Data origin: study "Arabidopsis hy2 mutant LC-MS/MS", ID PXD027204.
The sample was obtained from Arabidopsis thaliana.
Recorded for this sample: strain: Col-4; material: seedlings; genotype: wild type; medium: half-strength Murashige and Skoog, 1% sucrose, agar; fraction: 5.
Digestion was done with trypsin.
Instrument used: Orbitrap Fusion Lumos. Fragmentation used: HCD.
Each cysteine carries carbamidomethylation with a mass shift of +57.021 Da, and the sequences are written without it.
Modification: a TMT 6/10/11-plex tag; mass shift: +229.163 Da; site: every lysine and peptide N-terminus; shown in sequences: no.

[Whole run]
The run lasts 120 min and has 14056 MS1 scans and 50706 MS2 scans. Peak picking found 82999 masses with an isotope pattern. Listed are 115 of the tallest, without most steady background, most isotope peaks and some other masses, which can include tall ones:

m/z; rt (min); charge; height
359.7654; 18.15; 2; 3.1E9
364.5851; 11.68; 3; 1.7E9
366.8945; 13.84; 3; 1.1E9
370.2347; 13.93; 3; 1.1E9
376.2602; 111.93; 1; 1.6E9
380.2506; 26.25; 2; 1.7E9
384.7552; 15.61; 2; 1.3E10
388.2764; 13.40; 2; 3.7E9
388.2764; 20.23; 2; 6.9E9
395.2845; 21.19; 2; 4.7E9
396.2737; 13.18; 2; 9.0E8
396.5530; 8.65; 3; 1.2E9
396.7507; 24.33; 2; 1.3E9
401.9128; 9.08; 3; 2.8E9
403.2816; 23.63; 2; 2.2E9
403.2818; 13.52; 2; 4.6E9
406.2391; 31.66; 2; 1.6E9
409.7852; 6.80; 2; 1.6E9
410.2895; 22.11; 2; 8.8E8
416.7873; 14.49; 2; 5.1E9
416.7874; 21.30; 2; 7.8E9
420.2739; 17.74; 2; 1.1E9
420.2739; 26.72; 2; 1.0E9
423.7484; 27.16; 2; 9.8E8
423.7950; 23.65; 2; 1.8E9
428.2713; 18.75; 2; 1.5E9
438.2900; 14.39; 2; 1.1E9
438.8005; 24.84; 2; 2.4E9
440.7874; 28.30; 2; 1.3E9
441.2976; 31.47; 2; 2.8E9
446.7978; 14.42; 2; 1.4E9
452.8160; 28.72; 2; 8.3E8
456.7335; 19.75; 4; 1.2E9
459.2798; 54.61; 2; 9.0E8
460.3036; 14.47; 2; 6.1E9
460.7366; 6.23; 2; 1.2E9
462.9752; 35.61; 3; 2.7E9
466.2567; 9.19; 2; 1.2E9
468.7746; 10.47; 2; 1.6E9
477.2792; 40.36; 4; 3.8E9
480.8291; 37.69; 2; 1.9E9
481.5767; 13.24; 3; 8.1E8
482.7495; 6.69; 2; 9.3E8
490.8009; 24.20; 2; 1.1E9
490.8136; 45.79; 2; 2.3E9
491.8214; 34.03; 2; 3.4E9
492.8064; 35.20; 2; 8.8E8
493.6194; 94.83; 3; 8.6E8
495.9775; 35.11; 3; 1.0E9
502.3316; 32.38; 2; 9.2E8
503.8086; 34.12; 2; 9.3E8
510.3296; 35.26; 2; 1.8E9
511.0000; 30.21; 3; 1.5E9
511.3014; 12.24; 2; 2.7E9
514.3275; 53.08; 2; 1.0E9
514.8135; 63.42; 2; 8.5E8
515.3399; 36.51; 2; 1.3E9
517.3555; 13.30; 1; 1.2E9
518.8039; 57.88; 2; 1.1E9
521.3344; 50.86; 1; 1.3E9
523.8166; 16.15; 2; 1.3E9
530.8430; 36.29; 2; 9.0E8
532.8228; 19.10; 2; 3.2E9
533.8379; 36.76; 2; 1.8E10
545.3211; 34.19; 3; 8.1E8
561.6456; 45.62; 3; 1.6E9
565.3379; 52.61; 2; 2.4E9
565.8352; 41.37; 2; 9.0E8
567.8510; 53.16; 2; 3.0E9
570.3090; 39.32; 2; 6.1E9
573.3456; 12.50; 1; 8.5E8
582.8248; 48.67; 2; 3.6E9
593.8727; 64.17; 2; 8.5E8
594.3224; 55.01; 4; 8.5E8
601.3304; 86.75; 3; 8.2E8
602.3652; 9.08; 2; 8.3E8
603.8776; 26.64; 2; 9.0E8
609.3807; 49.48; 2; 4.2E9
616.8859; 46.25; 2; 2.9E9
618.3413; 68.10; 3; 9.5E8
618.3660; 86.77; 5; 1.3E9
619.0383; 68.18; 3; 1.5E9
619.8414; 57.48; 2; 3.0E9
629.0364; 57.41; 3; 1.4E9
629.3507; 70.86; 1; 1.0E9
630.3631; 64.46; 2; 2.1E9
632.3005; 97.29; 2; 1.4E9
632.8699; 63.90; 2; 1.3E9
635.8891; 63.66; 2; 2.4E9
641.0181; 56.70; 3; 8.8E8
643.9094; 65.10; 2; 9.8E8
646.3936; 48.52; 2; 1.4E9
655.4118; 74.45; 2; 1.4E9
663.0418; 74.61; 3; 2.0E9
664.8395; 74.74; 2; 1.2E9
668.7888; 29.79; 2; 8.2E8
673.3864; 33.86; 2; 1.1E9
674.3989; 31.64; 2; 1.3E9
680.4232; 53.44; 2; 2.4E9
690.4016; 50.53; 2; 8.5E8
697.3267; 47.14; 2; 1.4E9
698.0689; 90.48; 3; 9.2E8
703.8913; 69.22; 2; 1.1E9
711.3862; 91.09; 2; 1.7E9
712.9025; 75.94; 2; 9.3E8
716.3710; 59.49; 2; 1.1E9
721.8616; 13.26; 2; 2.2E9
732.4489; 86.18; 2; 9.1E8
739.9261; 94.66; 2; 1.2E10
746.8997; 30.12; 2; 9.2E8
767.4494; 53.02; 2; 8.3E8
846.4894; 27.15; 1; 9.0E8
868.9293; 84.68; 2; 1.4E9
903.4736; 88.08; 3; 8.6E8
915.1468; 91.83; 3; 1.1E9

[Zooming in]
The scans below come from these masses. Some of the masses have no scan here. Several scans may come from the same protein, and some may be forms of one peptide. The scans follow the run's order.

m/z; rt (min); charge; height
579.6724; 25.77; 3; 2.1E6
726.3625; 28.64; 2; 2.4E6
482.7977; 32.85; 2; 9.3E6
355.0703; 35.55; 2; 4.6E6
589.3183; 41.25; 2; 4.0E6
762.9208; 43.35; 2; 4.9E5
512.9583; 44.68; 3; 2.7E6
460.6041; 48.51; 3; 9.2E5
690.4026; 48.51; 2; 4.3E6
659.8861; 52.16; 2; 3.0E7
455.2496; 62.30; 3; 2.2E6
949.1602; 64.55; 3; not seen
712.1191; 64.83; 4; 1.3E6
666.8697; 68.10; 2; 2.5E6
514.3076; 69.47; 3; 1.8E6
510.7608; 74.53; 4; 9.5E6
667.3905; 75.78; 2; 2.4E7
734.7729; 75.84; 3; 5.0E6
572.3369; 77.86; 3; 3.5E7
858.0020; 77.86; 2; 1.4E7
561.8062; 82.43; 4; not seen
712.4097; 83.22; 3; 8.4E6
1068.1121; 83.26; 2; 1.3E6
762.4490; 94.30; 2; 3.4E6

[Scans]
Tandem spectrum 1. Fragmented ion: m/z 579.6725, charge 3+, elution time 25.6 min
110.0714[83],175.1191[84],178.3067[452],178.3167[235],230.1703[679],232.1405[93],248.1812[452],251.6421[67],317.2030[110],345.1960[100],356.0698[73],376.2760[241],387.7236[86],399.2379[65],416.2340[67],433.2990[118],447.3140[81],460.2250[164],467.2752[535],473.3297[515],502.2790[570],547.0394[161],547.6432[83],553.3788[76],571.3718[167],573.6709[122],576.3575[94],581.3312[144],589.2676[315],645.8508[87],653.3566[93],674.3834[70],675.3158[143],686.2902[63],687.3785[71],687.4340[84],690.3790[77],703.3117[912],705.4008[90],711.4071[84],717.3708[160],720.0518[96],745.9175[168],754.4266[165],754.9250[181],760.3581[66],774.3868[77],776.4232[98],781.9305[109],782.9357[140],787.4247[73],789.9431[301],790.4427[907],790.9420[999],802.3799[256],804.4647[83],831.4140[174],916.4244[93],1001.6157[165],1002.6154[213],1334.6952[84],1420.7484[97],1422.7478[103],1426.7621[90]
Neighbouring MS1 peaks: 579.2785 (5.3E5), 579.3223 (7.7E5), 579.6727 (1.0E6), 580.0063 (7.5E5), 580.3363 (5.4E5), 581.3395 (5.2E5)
Suggested sequence: SSGKDVEEAK [90%]
Protein: Probable alpha,alpha-trehalose-phosphate synthase [UDP-forming] 8 (TPS8, Q0WUI9)
Peak assignments: 376.28 [y1 +K]; 447.31 [y2 +A]; 576.36 [y3 +E]; 705.40 [y4 +E]; 804.46 [y5 +V]; 317.20 [b1 +S]; 467.28 [b5^2+]; 581.33 [b7^2+ +VE]; 645.85 [b8^2+ +E]; 573.67 [p-H2O^3+]; 230.17 [cleaved tag]

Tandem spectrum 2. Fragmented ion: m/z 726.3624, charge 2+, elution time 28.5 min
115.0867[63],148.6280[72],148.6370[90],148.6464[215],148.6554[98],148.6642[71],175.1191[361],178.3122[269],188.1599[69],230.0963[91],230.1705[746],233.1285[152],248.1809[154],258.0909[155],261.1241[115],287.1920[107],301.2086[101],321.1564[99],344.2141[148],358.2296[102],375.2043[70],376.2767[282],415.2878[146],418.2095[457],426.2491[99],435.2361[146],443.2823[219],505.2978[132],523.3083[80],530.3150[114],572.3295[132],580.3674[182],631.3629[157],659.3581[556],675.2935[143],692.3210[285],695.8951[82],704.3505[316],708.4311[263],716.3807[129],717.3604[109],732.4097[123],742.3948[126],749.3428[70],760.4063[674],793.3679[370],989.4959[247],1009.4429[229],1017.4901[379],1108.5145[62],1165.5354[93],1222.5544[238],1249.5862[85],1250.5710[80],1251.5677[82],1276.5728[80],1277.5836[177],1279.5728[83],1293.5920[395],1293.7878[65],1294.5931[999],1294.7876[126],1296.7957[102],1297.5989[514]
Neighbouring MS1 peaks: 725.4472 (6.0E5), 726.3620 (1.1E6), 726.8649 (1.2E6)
Suggested sequence: GGVSETPCPYR [99%]
Protein: Ephrin type-B receptor (At5g11700, F4JXY6)
Peak assignments: 175.12 [y1 +R]; 435.24 [y3 +PY]; 692.32 [y5 +PC]; 793.37 [y6 +T]; 1009.44 [y8 +SE]; 1108.51 [y9 +V]; 1165.54 [y10 +G]; 287.19 [b1 +G]; 344.21 [b2 +G]; 443.28 [b3 +V]; 530.32 [b4 +S]; 659.36 [b5 +E]; 760.41 [b6 +T]; 1017.49 [b8 +PC]; 321.16 [y2-NH3]; 418.21 [y3-NH3]; 675.29 [y5-NH3]; 742.39 [b6-H2O]; 415.29 [a3]; 631.36 [a5]; 732.41 [a6]; 989.50 [a8]; 717.36 [p-H2O^2+]; 230.17 [cleaved tag]

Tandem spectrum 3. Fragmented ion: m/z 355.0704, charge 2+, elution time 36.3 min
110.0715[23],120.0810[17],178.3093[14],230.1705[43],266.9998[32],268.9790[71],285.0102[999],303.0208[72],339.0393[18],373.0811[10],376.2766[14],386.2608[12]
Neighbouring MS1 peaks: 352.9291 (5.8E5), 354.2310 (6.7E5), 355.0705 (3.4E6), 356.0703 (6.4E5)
Suggested sequence: unknown

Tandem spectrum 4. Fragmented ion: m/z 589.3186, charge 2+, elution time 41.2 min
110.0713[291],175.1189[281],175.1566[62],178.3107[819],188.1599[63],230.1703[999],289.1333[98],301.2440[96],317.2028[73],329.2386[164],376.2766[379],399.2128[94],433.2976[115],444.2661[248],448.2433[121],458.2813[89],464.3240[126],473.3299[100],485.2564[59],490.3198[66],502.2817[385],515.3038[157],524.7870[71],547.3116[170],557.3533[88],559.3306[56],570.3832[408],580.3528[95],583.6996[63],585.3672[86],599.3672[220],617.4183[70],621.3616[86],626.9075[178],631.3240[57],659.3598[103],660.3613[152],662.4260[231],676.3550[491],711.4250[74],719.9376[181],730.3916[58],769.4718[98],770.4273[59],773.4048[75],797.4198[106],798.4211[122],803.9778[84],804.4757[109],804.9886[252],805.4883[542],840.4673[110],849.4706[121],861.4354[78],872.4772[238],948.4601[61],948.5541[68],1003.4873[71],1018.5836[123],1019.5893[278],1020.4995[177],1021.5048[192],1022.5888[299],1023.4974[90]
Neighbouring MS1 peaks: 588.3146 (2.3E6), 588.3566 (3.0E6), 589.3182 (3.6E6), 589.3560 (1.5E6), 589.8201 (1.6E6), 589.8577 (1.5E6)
Suggested sequence: SMVEPVMR [99%]
Protein: Probable alpha,alpha-trehalose-phosphate synthase [UDP-forming] 8 (TPS8, Q0WUI9)
Peak assignments: 175.12 [y1 +R]; 502.28 [y4 +PVM]; 631.32 [y5 +E]; 730.39 [y6 +V]; 861.44 [y7 +M]; 317.20 [b1 +S]; 448.24 [b2 +M]; 547.31 [b3 +V]; 676.36 [b4 +E]; 773.40 [b5 +P]; 872.48 [b6 +V]; 289.13 [y2-NH3]; 485.26 [y4-NH3]; 230.17 [cleaved tag]
Likely also present: VDAPVEKPPK (3+), giving 376.28 [y1]; 444.27 [b2]; 473.33 [y2]; 515.30 [b3]; 570.38 [y3]; 711.43 [b5]; 840.47 [b6]

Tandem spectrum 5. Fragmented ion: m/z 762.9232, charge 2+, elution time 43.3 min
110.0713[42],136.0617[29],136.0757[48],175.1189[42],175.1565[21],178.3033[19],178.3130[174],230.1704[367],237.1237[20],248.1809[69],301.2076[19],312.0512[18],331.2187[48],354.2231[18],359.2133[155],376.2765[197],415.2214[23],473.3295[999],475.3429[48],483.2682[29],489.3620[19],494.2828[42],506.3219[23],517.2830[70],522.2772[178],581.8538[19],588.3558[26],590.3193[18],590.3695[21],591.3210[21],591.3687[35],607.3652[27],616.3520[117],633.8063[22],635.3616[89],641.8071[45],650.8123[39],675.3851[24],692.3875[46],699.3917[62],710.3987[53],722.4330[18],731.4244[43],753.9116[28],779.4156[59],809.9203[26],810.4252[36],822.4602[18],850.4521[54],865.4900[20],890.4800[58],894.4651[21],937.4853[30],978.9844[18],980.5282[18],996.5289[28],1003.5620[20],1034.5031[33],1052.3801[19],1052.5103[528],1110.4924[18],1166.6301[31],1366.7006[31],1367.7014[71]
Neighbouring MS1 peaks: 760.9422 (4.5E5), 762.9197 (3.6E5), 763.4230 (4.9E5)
Suggested sequence: EYTNLSDPK [70%]
Protein: hypothetical protein (AN1_LOCUS6368, A0A654EQ57), if the peptide is right
Peak assignments: 376.28 [y1 +K]; 473.33 [y2 +P]; 588.36 [y3 +D]; 675.39 [y4 +S]; 1003.56 [y7 +TNL]; 1166.63 [y8 +Y]; 359.21 [b1 +E]; 522.28 [b2 +Y]; 850.45 [b5 +TNL]; 937.49 [b6 +S]; 1052.51 [b7 +D]; 1034.50 [b7-H2O]; 331.22 [a1]; 494.28 [a2]; 822.46 [a5]; 753.91 [p-H2O^2+]; 136.08 [imm. Y]; 230.17 [cleaved tag]

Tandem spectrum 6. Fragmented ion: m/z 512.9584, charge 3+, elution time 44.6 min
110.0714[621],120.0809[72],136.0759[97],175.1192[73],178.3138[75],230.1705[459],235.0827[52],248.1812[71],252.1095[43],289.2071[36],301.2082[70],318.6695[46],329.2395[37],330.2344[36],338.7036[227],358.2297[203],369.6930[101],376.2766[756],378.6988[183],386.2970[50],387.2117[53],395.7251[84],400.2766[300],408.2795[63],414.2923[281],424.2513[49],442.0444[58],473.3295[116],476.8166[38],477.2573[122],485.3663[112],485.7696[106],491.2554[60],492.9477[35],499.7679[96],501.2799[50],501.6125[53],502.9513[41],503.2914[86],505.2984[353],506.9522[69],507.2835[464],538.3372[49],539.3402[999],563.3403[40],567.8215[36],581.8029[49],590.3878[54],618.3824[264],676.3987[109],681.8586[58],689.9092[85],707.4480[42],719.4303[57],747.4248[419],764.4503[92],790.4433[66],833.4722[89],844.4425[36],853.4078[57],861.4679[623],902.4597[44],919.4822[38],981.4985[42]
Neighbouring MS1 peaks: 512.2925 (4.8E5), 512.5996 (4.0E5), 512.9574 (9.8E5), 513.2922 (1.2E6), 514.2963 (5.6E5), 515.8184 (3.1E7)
Suggested sequence: QFIENHYK [99%]
Protein: non-specific serine/threonine protein kinase (MYH9.10, F4KFD4)
Peak assignments: 376.28 [y1 +K]; 539.34 [y2 +Y]; 676.40 [y3 +H]; 338.70 [y3^2+]; 790.44 [y4 +N]; 395.73 [y4^2+]; 919.48 [y5 +E]; 358.23 [b1 +Q]; 505.30 [b2 +F]; 618.38 [b3 +I]; 747.42 [b4 +E]; 861.47 [b5 +N]; 499.77 [b6^2+ +H]; 387.21 [y4-NH3^2+]; 902.46 [y5-NH3]; 844.44 [b5-NH3]; 981.50 [b6-NH3]; 491.26 [b6-NH3^2+]; 330.23 [a1]; 590.39 [a3]; 719.43 [a4]; 833.47 [a5]; 506.95 [p-H2O^3+]; 507.28 [p-NH3^3+]; 252.11 [int(NH)]; 110.07 [imm. H]; 120.08 [imm. F]; 136.08 [imm. Y]; 230.17 [cleaved tag]

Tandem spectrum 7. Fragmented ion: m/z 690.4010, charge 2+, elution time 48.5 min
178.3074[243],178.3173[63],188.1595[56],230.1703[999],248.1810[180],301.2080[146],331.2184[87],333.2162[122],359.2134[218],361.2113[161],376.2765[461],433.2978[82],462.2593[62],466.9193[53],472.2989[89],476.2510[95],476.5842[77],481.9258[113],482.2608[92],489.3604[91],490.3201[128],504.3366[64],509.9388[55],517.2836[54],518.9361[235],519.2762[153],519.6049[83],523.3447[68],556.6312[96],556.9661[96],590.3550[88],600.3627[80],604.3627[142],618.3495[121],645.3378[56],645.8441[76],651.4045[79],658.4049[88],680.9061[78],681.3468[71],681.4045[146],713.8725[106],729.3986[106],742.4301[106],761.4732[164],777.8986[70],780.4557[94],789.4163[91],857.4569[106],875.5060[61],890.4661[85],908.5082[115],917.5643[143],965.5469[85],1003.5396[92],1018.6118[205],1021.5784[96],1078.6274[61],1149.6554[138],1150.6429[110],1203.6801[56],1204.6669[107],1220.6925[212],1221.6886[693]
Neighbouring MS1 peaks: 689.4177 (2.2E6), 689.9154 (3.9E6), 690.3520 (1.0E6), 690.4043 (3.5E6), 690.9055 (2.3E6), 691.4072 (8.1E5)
Suggested sequence: EIQEQFK [99%]
Protein: Probable alpha,alpha-trehalose-phosphate synthase [UDP-forming] 8 (TPS8, Q0WUI9) (or a close relative)
Peak assignments: 376.28 [y1 +K]; 523.34 [y2 +F]; 651.40 [y3 +Q]; 908.51 [y5 +QE]; 359.21 [b1 +E]; 472.30 [b2 +I]; 600.36 [b3 +Q]; 729.40 [b4 +E]; 857.46 [b5 +Q]; 331.22 [a1]; 230.17 [cleaved tag]

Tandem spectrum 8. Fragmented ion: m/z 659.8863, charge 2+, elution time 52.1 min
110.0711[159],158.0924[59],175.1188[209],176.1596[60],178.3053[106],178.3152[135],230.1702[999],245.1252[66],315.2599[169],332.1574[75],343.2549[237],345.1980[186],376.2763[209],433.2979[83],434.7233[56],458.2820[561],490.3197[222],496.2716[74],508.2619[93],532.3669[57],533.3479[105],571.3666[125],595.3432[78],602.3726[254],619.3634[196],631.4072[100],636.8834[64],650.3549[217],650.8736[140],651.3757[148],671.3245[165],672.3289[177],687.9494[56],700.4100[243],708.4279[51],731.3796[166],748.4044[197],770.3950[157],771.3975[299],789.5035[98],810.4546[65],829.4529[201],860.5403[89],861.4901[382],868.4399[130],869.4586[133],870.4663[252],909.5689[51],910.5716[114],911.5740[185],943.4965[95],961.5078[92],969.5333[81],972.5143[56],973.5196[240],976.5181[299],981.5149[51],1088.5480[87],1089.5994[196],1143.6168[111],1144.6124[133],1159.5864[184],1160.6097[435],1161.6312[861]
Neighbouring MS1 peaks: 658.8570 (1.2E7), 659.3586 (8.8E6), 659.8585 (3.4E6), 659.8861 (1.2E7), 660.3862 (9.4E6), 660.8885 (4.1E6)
Suggested sequence: LDLEENK [90%]; alternatively IDLEENK [5%]
These differ only by I and L, which have the same mass.
Protein: Small ribosomal subunit protein eS4z (RPS4A, Q93VH9) (or a close relative)
Peak assignments under the best match: 376.28 [y1 +K]; 490.32 [y2 +N]; 619.36 [y3 +E]; 748.40 [y4 +E]; 861.49 [y5 +L]; 976.52 [y6 +D]; 343.25 [b1 +L]; 458.28 [b2 +D]; 571.37 [b3 +L]; 700.41 [b4 +E]; 829.45 [b5 +E]; 943.50 [b6 +N]; 731.38 [y4-NH3]; 315.26 [a1]; 651.38 [p-NH3^2+]; 230.17 [cleaved tag]
Likely also present: DYYVVVSSR (2+), giving 175.12 [y1]; 508.26 [b2]; 671.32 [b3]; 770.40 [b4]; 869.46 [b5]; 972.51 [y8]

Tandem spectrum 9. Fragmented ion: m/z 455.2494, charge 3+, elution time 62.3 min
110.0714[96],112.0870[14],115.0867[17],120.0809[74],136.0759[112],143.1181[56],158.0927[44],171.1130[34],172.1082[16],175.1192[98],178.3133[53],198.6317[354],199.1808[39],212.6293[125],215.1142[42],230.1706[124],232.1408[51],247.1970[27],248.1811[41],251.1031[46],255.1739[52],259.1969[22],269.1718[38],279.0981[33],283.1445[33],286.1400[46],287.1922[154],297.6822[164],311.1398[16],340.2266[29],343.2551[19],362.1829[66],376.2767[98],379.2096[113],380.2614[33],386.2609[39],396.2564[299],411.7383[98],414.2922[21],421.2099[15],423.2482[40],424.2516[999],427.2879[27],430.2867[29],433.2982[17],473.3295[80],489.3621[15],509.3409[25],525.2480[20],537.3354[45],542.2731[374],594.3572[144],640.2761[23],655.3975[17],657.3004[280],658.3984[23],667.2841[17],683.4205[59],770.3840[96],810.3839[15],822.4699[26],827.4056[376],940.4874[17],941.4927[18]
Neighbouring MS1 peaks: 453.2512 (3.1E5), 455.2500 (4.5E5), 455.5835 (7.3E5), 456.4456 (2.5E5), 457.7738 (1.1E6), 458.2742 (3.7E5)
Suggested sequence: GHIGLDYFGR [99%]
Protein: Probable alpha,alpha-trehalose-phosphate synthase [UDP-forming] 8 (TPS8, Q0WUI9) (or a close relative)
Peak assignments: 175.12 [y1 +R]; 232.14 [y2 +G]; 379.21 [y3 +F]; 542.27 [y4 +Y]; 657.30 [y5 +D]; 770.38 [y6 +L]; 827.41 [y7 +G]; 940.49 [y8 +I]; 287.19 [b1 +G]; 424.25 [b2 +H]; 212.63 [b2^2+]; 537.34 [b3 +I]; 269.17 [b3^2+]; 594.36 [b4 +G]; 297.68 [b4^2+]; 822.47 [b6 +LD]; 411.74 [b6^2+]; 158.09 [y1-NH3]; 215.11 [y2-NH3]; 362.18 [y3-NH3]; 525.25 [y4-NH3]; 640.28 [y5-NH3]; 810.38 [y7-NH3]; 259.20 [a1]; 396.26 [a2]; 509.34 [a3]; 143.12 [int(IG-CO)]; 171.11 [int(IG)]; 251.10 [int(DY-CO)]; 279.10 [int(DY)]; 283.14 [int(YF-CO)]; 286.14 [int(GLD)]; 311.14 [int(YF)]; 110.07 [imm. H]; 112.09 [imm. R-NH3]; 120.08 [imm. F]; 136.08 [imm. Y]; 230.17 [cleaved tag]; 941.49 [y8 isotope]

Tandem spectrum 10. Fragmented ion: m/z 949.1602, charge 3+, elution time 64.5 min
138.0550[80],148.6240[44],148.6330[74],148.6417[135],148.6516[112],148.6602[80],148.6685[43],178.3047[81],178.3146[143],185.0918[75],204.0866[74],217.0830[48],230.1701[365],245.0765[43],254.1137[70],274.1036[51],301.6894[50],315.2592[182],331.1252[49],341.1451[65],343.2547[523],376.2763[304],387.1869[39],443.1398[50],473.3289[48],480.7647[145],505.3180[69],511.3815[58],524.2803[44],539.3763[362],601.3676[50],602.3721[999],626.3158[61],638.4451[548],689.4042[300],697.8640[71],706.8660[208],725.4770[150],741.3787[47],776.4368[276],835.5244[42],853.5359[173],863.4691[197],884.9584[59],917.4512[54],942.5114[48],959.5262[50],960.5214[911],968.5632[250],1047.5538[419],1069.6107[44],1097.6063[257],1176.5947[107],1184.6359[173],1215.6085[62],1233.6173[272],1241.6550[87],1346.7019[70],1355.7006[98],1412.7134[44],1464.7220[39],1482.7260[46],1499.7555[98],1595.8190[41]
Suggested sequence: IPVVSQDESGNGSLGESPSSSPEK [99%]
Protein: ADP,ATP carrier protein 1, chloroplastic (AATP1, Q39002)
Peak assignments: 376.28 [y1 +K]; 505.32 [y2 +E]; 602.37 [y3 +P]; 301.69 [y3^2+]; 689.40 [y4 +S]; 776.44 [y5 +S]; 863.47 [y6 +S]; 960.52 [y7 +P]; 480.76 [y7^2+]; 1047.55 [y8 +S]; 524.28 [y8^2+]; 1176.59 [y9 +E]; 1233.62 [y10 +G]; 1346.70 [y11 +L]; 343.25 [b1 +I]; 539.38 [b3 +PV]; 638.45 [b4 +V]; 725.48 [b5 +S]; 853.54 [b6 +Q]; 968.56 [b7 +D]; 1097.61 [b8 +E]; 1184.64 [b9 +S]; 1241.66 [b10 +G]; 1355.70 [b11 +N]; 1412.71 [b12 +G]; 1499.76 [b13 +S]; 942.51 [y7-H2O]; 1215.61 [y10-H2O]; 835.52 [b6-H2O]; 1482.73 [b13-NH3]; 1595.82 [b14-NH3]; 315.26 [a1]; 511.38 [a3]; 1069.61 [a8]; 185.09 [int(SP)]; 217.08 [int(ES)]; 245.08 [int(DE)]; 274.10 [int(ESG)]; 331.13 [int(SQD)]; 387.19 [int(SLGE)]; 626.32 [int(PVVSQD)]; 230.17 [cleaved tag]

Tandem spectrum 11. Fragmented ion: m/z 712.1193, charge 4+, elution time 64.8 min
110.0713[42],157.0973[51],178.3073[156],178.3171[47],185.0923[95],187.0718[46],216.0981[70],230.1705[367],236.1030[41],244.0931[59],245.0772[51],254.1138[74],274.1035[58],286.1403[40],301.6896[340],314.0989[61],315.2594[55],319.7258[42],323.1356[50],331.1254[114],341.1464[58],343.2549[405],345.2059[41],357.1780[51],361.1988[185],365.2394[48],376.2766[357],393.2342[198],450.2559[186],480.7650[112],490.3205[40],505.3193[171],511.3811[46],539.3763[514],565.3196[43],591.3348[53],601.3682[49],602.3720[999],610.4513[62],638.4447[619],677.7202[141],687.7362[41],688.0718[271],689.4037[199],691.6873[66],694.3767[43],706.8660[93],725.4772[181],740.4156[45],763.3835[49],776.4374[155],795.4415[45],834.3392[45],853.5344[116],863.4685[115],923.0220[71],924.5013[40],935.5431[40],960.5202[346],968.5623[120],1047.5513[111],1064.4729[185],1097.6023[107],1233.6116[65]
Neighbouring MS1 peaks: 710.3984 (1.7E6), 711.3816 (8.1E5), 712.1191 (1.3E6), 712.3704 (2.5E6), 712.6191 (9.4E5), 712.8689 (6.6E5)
Same neutral mass as scan 10, at another charge and at about the same time. Recurring here: that scan's y3^2+, y4, y5, y6, y7, y7^2+, y8 and y10.
Suggested sequence: IPVVSQDESGNGSLGESPSSSPEK [99%]
Protein: ADP,ATP carrier protein 1, chloroplastic (AATP1, Q39002)
Peak assignments: 376.28 [y1 +K]; 505.32 [y2 +E]; 602.37 [y3 +P]; 301.69 [y3^2+]; 689.40 [y4 +S]; 345.21 [y4^2+]; 776.44 [y5 +S]; 863.47 [y6 +S]; 960.52 [y7 +P]; 480.77 [y7^2+]; 1047.55 [y8 +S]; 1233.61 [y10 +GE]; 343.25 [b1 +I]; 539.38 [b3 +PV]; 638.44 [b4 +V]; 725.48 [b5 +S]; 853.53 [b6 +Q]; 968.56 [b7 +D]; 1097.60 [b8 +E]; 315.26 [a1]; 511.38 [a3]; 610.45 [a4]; 157.10 [int(SP-CO)]; 185.09 [int(SP)]; 187.07 [int(GE)]; 216.10 [int(SQ)]; 244.09 [int(QD)]; 245.08 [int(DE)]; 274.10 [int(ESG)]; 331.13 [int(SQD)]; 230.17 [cleaved tag]
Likely also present: VFDGDEGDWR (2+), giving 361.20 [y2]; 591.33 [b3]; 763.38 [b5]; 834.34 [y7]; 1064.47 [b8]

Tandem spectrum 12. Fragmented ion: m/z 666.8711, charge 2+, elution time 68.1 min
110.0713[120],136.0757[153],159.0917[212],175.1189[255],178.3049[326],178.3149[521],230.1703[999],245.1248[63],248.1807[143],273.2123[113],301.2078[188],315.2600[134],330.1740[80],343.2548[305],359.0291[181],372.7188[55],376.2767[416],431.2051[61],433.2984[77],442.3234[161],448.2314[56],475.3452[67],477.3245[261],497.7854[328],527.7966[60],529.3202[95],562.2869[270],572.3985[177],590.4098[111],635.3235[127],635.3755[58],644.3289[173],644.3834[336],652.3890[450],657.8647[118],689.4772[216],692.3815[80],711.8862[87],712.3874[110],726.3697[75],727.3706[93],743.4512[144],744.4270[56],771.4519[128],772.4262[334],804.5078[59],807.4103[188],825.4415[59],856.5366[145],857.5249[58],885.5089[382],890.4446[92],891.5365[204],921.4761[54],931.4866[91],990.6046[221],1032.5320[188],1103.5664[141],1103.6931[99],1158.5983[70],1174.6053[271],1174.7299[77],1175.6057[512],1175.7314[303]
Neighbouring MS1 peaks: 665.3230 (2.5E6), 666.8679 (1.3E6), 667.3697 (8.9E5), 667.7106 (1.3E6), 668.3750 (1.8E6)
Suggested sequence: ATCPLLWSR [99%]
Protein: Ephrin type-B receptor (At5g11700, F4JXY6)
Peak assignments: 175.12 [y1 +R]; 448.23 [y3 +WS]; 771.45 [y6 +PLL]; 931.49 [y7 +C]; 1032.53 [y8 +T]; 301.21 [b1 +A]; 562.29 [b3 +TC]; 772.43 [b5 +PL]; 885.51 [b6 +L]; 245.12 [y2-NH3]; 431.21 [y3-NH3]; 273.21 [a1]; 744.43 [a5]; 657.86 [p-H2O^2+]; 159.09 [imm. W]; 230.17 [cleaved tag]

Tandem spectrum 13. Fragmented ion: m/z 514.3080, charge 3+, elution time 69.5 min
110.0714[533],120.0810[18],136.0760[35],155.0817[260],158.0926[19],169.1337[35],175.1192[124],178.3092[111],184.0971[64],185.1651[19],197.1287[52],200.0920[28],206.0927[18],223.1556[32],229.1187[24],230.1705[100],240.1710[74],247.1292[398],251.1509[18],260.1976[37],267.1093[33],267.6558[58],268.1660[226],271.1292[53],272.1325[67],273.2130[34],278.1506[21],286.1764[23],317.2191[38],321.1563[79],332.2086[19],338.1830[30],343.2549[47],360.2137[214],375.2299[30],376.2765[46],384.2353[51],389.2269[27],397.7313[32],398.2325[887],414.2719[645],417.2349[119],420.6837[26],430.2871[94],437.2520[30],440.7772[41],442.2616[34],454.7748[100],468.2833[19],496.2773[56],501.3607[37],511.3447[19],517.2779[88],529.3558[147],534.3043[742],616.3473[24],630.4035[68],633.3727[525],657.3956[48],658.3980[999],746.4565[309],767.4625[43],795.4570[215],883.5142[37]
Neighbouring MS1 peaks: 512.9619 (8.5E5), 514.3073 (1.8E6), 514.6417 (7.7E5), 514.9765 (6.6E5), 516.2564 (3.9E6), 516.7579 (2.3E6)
Suggested sequence: LSVEHIVPVYR [99%]
Protein: Probable alpha,alpha-trehalose-phosphate synthase [UDP-forming] 8 (TPS8, Q0WUI9)
Peak assignments: 175.12 [y1 +R]; 338.18 [y2 +Y]; 437.25 [y3 +V]; 534.30 [y4 +P]; 267.66 [y4^2+]; 633.37 [y5 +V]; 746.46 [y6 +I]; 883.51 [y7 +H]; 442.26 [y7^2+]; 343.25 [b1 +L]; 430.29 [b2 +S]; 529.36 [b3 +V]; 658.40 [b4 +E]; 795.46 [b5 +H]; 398.23 [b5^2+]; 454.77 [b6^2+ +I]; 158.09 [y1-NH3]; 321.16 [y2-NH3]; 517.28 [y4-NH3]; 616.35 [y5-NH3]; 511.34 [b3-H2O]; 389.23 [b5-H2O^2+]; 501.36 [a3]; 630.40 [a4]; 767.46 [a5]; 169.13 [int(VP-CO)]; 197.13 [int(VP)]; 223.16 [int(HI-CO)]; 229.12 [int(VE)]; 251.15 [int(HI)]; 267.11 [int(EH)]; 110.07 [imm. H]; 136.08 [imm. Y]; 230.17 [cleaved tag]

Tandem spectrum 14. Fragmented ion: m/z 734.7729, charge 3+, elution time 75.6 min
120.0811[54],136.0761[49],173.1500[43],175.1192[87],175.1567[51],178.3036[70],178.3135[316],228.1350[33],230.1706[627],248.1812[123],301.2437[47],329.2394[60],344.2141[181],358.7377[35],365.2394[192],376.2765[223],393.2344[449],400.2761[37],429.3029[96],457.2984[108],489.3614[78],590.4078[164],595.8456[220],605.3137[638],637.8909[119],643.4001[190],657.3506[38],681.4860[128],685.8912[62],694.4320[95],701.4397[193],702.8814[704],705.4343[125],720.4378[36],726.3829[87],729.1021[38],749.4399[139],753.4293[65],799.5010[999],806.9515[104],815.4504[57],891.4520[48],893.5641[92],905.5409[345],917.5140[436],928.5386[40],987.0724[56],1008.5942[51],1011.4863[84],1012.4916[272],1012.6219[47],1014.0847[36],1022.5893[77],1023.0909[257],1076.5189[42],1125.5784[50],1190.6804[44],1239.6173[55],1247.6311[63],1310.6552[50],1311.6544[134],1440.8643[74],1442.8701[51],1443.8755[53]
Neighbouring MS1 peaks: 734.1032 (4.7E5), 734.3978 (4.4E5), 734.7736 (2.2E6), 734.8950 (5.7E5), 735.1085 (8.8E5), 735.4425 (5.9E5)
Suggested sequence: YPDPLIKPN[Deamidated]DTIK [98%]
Protein: Small ribosomal subunit protein eS4z (RPS4A, Q93VH9) (or a close relative)
Peak assignments: 376.28 [y1 +K]; 489.36 [y2 +I]; 590.41 [y3 +T]; 705.43 [y4 +D]; 917.51 [y6 +PN[Deamidated]]; 637.89 [y7^2+ +K]; 694.43 [y8^2+ +I]; 799.50 [y10^2+ +PL]; 905.54 [y12^2+ +PD]; 393.23 [b1 +Y]; 605.31 [b3 +PD]; 815.45 [b5 +PL]; 928.54 [b6 +I]; 643.40 [b7^2+ +K]; 749.44 [b9^2+ +PN[Deamidated]]; 806.95 [b10^2+ +D]; 344.21 [y4-H2O^2+]; 365.24 [a1]; 729.10 [p-NH3^3+]; 681.49 [int(PLIK)]; 893.56 [int(PDPLIK)]; 136.08 [imm. Y]; 230.17 [cleaved tag]

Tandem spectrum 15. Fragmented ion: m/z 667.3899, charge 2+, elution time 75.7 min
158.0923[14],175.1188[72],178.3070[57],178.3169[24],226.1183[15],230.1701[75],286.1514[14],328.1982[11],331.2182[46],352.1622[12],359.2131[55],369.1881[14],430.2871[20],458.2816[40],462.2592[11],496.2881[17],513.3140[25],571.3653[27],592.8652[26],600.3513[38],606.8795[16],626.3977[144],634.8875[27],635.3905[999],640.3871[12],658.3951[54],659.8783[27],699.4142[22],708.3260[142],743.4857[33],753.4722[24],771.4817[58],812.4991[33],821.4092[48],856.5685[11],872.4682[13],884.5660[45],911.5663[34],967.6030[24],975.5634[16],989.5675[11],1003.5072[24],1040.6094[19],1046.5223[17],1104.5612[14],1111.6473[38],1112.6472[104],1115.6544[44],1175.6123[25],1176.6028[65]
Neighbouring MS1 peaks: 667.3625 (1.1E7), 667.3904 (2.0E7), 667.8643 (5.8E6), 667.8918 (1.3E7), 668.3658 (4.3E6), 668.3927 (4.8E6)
Suggested sequence: EVISILM[Oxidation]QR [99%]
Protein: Small ribosomal subunit protein eS4z (RPS4A, Q93VH9) (or a close relative)
Peak assignments: 175.12 [y1 +R]; 975.56 [y8]; 359.21 [b1 +E]; 458.28 [b2 +V]; 571.37 [b3 +I]; 658.40 [b4 +S]; 771.48 [b5 +I]; 884.57 [b6 +L]; 158.09 [y1-NH3]; 286.15 [y2-NH3]; 699.41 [y6-CH4SO]; 812.50 [y7-CH4SO]; 911.57 [y8-CH4SO]; 640.39 [b4-H2O]; 753.47 [b5-H2O]; 967.60 [b7-CH4SO]; 331.22 [a1]; 430.29 [a2]; 743.49 [a5]; 856.57 [a6]; 635.39 [p-CH4SO^2+]; 230.17 [cleaved tag]
Likely also present: TMMDLPAGLR (2+), giving 462.26 [b2]; 513.31 [y5]; 626.40 [y6]; 708.33 [b4]; 821.41 [b5]; 872.47 [y8]; 1003.51 [y9]; 1046.52 [b8]

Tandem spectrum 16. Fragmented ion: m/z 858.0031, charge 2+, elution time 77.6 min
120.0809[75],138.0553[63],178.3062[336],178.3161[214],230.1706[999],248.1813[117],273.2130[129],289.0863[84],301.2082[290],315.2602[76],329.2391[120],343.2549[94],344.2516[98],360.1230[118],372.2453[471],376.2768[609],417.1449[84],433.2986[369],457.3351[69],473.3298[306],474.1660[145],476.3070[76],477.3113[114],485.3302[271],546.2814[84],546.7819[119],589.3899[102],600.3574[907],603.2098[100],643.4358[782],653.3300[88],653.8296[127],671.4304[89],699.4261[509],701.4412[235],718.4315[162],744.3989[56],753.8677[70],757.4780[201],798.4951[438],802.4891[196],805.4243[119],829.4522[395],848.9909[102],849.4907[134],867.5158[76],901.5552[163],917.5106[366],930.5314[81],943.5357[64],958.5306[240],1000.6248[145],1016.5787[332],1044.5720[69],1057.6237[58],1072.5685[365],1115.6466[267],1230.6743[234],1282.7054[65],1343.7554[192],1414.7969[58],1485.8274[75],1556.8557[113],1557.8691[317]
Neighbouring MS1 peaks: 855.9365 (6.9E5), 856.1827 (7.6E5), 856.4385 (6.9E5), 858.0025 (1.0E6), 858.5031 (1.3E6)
Suggested sequence: AAIDVVCNPLGK [99%]
Protein: ADP,ATP carrier protein 1, chloroplastic (AATP1, Q39002) (or a close relative)
Peak assignments: 376.28 [y1 +K]; 433.30 [y2 +G]; 643.44 [y4 +PL]; 757.48 [y5 +N]; 917.51 [y6 +C]; 1016.58 [y7 +V]; 1115.65 [y8 +V]; 1230.67 [y9 +D]; 1343.76 [y10 +I]; 1414.80 [y11 +A]; 301.21 [b1 +A]; 372.25 [b2 +A]; 485.33 [b3 +I]; 600.36 [b4 +D]; 699.43 [b5 +V]; 798.50 [b6 +V]; 958.53 [b7 +C]; 1072.57 [b8 +N]; 1282.71 [b10 +PL]; 273.21 [a1]; 344.25 [a2]; 457.34 [a3]; 671.43 [a5]; 930.53 [a7]; 1044.57 [a8]; 848.99 [p-H2O^2+]; 849.49 [p-NH3^2+]; 230.17 [cleaved tag]

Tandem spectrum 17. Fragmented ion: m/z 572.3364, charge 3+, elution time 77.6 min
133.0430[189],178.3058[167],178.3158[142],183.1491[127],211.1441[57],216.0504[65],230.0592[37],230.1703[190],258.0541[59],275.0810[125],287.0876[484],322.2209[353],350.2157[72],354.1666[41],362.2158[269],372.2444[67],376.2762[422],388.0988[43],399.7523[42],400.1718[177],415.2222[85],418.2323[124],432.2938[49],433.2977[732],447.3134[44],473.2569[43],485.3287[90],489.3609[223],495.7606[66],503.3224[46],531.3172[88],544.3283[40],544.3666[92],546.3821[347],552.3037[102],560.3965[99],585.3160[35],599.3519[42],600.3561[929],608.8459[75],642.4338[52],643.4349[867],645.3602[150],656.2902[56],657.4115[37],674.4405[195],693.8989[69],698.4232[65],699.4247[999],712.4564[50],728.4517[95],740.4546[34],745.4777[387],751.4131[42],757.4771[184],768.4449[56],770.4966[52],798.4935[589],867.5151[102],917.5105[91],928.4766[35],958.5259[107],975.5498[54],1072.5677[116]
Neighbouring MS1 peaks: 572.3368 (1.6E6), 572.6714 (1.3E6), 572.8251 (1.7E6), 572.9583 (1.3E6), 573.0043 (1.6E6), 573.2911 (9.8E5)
Same neutral mass as scan 16, in a different charge state and at about the same time. Recurring here: scan 16's b6, b7, b8, y1, y2, y4, y5 and y6.
Suggested sequence: AAIDVVCNPLGK [99%]
Protein: ADP,ATP carrier protein 1, chloroplastic (AATP1, Q39002) (or a close relative)
Peak assignments: 376.28 [y1 +K]; 433.30 [y2 +G]; 546.38 [y3 +L]; 643.43 [y4 +P]; 322.22 [y4^2+]; 757.48 [y5 +N]; 917.51 [y6 +C]; 372.24 [b2 +AA]; 485.33 [b3 +I]; 600.36 [b4 +D]; 699.42 [b5 +V]; 798.49 [b6 +V]; 958.53 [b7 +C]; 1072.57 [b8 +N]; 740.45 [y5-NH3]; 770.50 [a6]; 183.15 [int(PL-CO)]; 211.14 [int(PL)]; 275.08 [int(CN)]; 133.04 [imm. C(cam)]; 230.17 [cleaved tag]

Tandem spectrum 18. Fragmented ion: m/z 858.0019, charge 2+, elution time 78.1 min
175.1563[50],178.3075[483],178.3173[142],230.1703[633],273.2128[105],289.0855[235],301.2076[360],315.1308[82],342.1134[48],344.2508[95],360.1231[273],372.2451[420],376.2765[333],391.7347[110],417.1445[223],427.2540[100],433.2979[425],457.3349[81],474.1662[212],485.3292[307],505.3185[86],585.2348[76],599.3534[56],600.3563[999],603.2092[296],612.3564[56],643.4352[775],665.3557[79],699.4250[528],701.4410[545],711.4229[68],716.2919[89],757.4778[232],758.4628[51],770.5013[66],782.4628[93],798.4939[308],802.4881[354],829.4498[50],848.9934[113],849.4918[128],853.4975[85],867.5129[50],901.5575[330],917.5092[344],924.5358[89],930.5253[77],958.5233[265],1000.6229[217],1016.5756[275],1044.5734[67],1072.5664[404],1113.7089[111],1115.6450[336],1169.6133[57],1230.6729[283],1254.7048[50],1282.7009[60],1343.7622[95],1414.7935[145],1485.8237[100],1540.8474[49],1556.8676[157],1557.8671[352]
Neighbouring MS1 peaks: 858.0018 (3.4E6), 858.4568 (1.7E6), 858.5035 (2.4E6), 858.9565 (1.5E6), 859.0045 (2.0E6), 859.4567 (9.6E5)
The same neutral mass as scan 17, in a different charge state. Shared peaks include scan 17's b6, b7, b8, y1, y2, y4, y5 and y6.
Suggested sequence: AAIDVVCNPLGK [99%]
Protein: ADP,ATP carrier protein 1, chloroplastic (AATP1, Q39002) (or a close relative)
Peak assignments: 376.28 [y1 +K]; 433.30 [y2 +G]; 643.44 [y4 +PL]; 757.48 [y5 +N]; 917.51 [y6 +C]; 1016.58 [y7 +V]; 1115.65 [y8 +V]; 1230.67 [y9 +D]; 1343.76 [y10 +I]; 1414.79 [y11 +A]; 301.21 [b1 +A]; 372.25 [b2 +A]; 485.33 [b3 +I]; 600.36 [b4 +D]; 699.43 [b5 +V]; 798.49 [b6 +V]; 958.52 [b7 +C]; 1072.57 [b8 +N]; 1169.61 [b9 +P]; 1282.70 [b10 +L]; 273.21 [a1]; 344.25 [a2]; 457.33 [a3]; 770.50 [a6]; 930.53 [a7]; 1044.57 [a8]; 1254.70 [a10]; 848.99 [p-H2O^2+]; 849.49 [p-NH3^2+]; 427.25 [int(IDVV)]; 230.17 [cleaved tag]

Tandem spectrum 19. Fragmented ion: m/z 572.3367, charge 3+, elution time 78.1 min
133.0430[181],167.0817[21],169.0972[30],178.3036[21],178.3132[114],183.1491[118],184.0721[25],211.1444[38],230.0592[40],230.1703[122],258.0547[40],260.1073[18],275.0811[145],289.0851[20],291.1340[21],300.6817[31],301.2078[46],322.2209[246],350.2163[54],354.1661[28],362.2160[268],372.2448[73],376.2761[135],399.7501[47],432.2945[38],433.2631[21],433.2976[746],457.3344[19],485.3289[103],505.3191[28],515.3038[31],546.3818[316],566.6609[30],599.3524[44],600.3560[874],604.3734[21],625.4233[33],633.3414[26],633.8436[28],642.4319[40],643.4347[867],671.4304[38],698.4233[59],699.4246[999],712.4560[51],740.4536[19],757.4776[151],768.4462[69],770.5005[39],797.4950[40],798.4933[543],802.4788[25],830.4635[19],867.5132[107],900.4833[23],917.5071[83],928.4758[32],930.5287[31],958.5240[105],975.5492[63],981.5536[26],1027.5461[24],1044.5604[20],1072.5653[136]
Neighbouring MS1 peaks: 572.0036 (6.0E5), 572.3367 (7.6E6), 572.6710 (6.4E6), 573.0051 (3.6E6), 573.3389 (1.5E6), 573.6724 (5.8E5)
The same precursor as scan 17. Recurring here: scan 17's b8, y1, y2, y3, y4, y4^2+, y5 and y6.
Suggested sequence: AAIDVVCNPLGK [99%]
Protein: ADP,ATP carrier protein 1, chloroplastic (AATP1, Q39002) (or a close relative)
Peak assignments: 376.28 [y1 +K]; 433.30 [y2 +G]; 546.38 [y3 +L]; 643.43 [y4 +P]; 322.22 [y4^2+]; 757.48 [y5 +N]; 917.51 [y6 +C]; 301.21 [b1 +A]; 372.24 [b2 +A]; 485.33 [b3 +I]; 600.36 [b4 +D]; 699.42 [b5 +V]; 798.49 [b6 +V]; 958.52 [b7 +C]; 1072.57 [b8 +N]; 625.42 [y4-H2O]; 740.45 [y5-NH3]; 900.48 [y6-NH3]; 457.33 [a3]; 671.43 [a5]; 770.50 [a6]; 930.53 [a7]; 566.66 [p-NH3^3+]; 183.15 [int(PL-CO)]; 211.14 [int(PL)]; 260.11 [int(VC)]; 275.08 [int(CN)]; 133.04 [imm. C(cam)]; 230.17 [cleaved tag]

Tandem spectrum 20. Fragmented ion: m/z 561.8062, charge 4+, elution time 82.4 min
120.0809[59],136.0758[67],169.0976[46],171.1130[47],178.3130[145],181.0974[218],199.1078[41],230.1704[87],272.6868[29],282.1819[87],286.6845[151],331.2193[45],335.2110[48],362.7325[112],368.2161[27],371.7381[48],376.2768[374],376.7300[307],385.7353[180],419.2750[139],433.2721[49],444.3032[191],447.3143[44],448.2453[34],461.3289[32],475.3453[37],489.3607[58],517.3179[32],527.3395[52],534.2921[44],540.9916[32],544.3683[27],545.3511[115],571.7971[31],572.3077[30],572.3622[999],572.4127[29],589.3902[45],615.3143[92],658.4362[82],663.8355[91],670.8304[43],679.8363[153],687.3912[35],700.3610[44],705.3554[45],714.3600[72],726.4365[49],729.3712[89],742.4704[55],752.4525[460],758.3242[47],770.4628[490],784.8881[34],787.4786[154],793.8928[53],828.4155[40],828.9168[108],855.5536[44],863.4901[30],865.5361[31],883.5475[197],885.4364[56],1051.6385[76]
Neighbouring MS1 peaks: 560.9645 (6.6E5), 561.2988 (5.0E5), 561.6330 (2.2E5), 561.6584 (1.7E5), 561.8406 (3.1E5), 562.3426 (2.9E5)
Suggested sequence: unknown

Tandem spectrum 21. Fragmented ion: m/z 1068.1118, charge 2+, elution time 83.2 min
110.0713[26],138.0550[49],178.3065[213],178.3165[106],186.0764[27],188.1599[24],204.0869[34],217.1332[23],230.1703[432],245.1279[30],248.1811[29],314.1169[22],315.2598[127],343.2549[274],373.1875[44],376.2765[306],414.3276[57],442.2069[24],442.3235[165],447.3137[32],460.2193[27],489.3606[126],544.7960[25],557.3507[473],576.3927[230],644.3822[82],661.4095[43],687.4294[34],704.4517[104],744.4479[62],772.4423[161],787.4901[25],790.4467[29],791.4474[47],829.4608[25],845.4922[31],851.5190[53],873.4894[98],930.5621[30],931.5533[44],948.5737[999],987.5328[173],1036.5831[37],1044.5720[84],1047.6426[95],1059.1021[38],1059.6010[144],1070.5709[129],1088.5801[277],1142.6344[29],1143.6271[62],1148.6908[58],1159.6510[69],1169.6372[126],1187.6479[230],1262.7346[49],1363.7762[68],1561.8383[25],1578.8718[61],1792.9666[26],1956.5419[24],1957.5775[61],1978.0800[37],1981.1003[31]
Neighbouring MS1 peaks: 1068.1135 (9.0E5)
Suggested sequence: LVDSQTNTVPFQSLK [99%]
Protein: hypothetical protein (At5g39590, A0A178UH81)
Peak assignments: 376.28 [y1 +K]; 489.36 [y2 +L]; 576.39 [y3 +S]; 704.45 [y4 +Q]; 851.52 [y5 +F]; 948.57 [y6 +P]; 1047.64 [y7 +V]; 1148.69 [y8 +T]; 1262.73 [y9 +N]; 1363.78 [y10 +T]; 1578.87 [y12 +SQ]; 1792.97 [y14 +VD]; 343.25 [b1 +L]; 442.32 [b2 +V]; 557.35 [b3 +D]; 644.38 [b4 +S]; 772.44 [b5 +Q]; 873.49 [b6 +T]; 987.53 [b7 +N]; 1088.58 [b8 +T]; 1187.65 [b9 +V]; 687.43 [y4-NH3]; 930.56 [y6-H2O]; 931.55 [y6-NH3]; 1561.84 [y12-NH3]; 1070.57 [b8-H2O]; 1169.64 [b9-H2O]; 315.26 [a1]; 414.33 [a2]; 744.45 [a5]; 845.49 [a6]; 1159.65 [a9]; 1059.10 [p-H2O^2+]; 1059.60 [p-NH3^2+]; 217.13 [int(PF-CO)]; 245.13 [int(PF)]; 373.19 [int(PFQ)]; 460.22 [int(PFQS)]; 230.17 [cleaved tag]

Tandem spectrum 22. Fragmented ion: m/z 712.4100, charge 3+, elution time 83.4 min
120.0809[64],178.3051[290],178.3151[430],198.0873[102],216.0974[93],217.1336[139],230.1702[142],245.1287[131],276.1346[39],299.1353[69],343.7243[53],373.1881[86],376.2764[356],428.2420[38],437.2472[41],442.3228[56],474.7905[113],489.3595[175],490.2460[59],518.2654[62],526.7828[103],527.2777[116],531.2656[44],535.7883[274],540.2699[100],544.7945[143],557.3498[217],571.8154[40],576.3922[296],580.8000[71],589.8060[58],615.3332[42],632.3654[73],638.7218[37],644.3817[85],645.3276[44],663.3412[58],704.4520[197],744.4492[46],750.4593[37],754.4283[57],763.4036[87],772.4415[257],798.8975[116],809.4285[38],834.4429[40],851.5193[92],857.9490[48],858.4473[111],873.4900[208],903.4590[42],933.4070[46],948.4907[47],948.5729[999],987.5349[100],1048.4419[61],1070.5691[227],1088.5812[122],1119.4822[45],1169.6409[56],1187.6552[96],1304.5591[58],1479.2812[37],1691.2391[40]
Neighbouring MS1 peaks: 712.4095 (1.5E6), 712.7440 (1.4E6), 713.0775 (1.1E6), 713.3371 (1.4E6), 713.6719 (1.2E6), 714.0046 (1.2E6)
The same neutral mass as scan 21, in a different charge state and at about the same time. Shared peaks include scan 21's b8, b9, y1, y2, y3, y4, y5 and y6.
Suggested sequence: LVDSQTNTVPFQSLK [99%]
Protein: hypothetical protein (At5g39590, A0A178UH81)
Peak assignments: 376.28 [y1 +K]; 489.36 [y2 +L]; 576.39 [y3 +S]; 704.45 [y4 +Q]; 851.52 [y5 +F]; 948.57 [y6 +P]; 474.79 [y6^2+]; 442.32 [b2 +LV]; 557.35 [b3 +D]; 644.38 [b4 +S]; 772.44 [b5 +Q]; 873.49 [b6 +T]; 987.53 [b7 +N]; 1088.58 [b8 +T]; 1187.66 [b9 +V]; 343.72 [y4-H2O^2+]; 754.43 [b5-H2O]; 1070.57 [b8-H2O]; 1169.64 [b9-H2O]; 744.45 [a5]; 198.09 [int(SQ-H2O)]; 216.10 [int(SQ)]; 217.13 [int(PF-CO)]; 245.13 [int(PF)]; 276.13 [int(FQ)]; 373.19 [int(PFQ)]; 120.08 [imm. F]; 230.17 [cleaved tag]

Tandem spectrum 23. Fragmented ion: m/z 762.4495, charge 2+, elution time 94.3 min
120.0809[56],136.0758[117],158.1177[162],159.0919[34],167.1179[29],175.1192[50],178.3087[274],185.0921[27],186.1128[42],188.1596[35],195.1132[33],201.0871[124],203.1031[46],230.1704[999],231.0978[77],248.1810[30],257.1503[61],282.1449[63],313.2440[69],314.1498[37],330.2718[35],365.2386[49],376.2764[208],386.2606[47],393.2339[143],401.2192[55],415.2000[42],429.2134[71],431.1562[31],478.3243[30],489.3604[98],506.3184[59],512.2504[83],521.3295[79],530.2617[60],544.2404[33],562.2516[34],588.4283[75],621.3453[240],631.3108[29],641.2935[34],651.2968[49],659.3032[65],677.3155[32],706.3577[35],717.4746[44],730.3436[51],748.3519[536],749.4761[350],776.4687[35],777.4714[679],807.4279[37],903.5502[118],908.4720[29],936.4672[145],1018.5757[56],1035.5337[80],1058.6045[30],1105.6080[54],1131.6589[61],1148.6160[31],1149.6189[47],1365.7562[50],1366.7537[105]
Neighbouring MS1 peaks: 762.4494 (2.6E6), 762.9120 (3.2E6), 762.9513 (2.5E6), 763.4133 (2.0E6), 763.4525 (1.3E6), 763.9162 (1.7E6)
Suggested sequence: YIDWEVLK [99%]
Protein: Phosphatidylglycerophosphate phosphatase 1, chloroplastic/mitochondrial (PGPP1, Q9LXR9)
Peak assignments: 376.28 [y1 +K]; 489.36 [y2 +L]; 588.43 [y3 +V]; 717.47 [y4 +E]; 903.55 [y5 +W]; 1018.58 [y6 +D]; 1131.66 [y7 +I]; 393.23 [b1 +Y]; 506.32 [b2 +I]; 621.35 [b3 +D]; 807.43 [b4 +W]; 936.47 [b5 +E]; 1035.53 [b6 +V]; 1148.62 [b7 +L]; 365.24 [a1]; 478.32 [a2]; 908.47 [a5]; 415.20 [int(IDW)]; 431.16 [int(DWE)]; 544.24 [int(IDWE)]; 136.08 [imm. Y]; 159.09 [imm. W]; 230.17 [cleaved tag]

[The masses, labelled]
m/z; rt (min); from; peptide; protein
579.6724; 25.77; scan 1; SSGKDVEEAK; TPS8
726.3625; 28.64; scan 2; GGVSETPCPYR; Ephrin type-B receptor (F4JXY6)
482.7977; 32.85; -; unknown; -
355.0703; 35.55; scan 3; unknown; -
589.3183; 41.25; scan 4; SMVEPVMR; TPS8
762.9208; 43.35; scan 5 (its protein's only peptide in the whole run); EYTNLSDPK (uncertain); hypothetical protein (A0A654EQ57), if the peptide is right (rests on one peptide)
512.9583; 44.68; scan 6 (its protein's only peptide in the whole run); QFIENHYK; MYH9.10 (rests on one peptide)
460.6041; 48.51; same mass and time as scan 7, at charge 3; EIQEQFK; TPS8 (or a close relative)
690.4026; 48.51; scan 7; EIQEQFK; TPS8 (or a close relative)
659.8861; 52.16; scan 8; LDLEENK; RPS4A (or a close relative)
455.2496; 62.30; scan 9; GHIGLDYFGR; TPS8 (or a close relative)
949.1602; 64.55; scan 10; IPVVSQDESGNGSLGESPSSSPEK; AATP1
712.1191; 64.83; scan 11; IPVVSQDESGNGSLGESPSSSPEK; AATP1
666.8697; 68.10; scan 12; ATCPLLWSR; Ephrin type-B receptor (F4JXY6)
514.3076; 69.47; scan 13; LSVEHIVPVYR; TPS8
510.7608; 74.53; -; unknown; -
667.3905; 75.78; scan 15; EVISILM[Oxidation]QR; RPS4A (or a close relative)
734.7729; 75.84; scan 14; YPDPLIKPN[Deamidated]DTIK; RPS4A (or a close relative)
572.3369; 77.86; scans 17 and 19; AAIDVVCNPLGK; AATP1 (or a close relative)
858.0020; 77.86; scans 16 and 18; AAIDVVCNPLGK; AATP1 (or a close relative)
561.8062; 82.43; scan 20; unknown; -
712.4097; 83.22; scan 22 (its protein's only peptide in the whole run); LVDSQTNTVPFQSLK; hypothetical protein (A0A178UH81) (rests on one peptide)
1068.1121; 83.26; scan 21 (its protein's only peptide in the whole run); LVDSQTNTVPFQSLK; hypothetical protein (A0A178UH81) (rests on one peptide)
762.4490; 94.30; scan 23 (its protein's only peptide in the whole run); YIDWEVLK; PGPP1 (rests on one peptide)

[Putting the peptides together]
- Scans 1, 4, 7, 9 and 13: 5 peptides of Probable alpha,alpha-trehalose-phosphate synthase [UDP-forming] 8 (TPS8, Q0WUI9). These scans cover residues 284-293, 324-330, 379-388, 572-582 and 678-685 of its 856 residues. 2 of the peptides could also come from a close relative.
- Scans 2 and 12: 2 peptides of Ephrin type-B receptor (At5g11700, F4JXY6). These scans cover residues 379-387 and 852-862 of its 1453 residues.
- Scans 8, 14 and 15: 3 peptides of Small ribosomal subunit protein eS4z (RPS4A, Q93VH9). These scans cover residues 60-68 and 149-168 of its 261 residues. Each could also come from a close relative.
- Scans 10, 11, 16, 17, 18 and 19: 2 peptides of ADP,ATP carrier protein 1, chloroplastic (AATP1, Q39002). These scans cover residues 517-528 and 595-618 of its 624 residues. 1 of the peptides could also come from a close relative.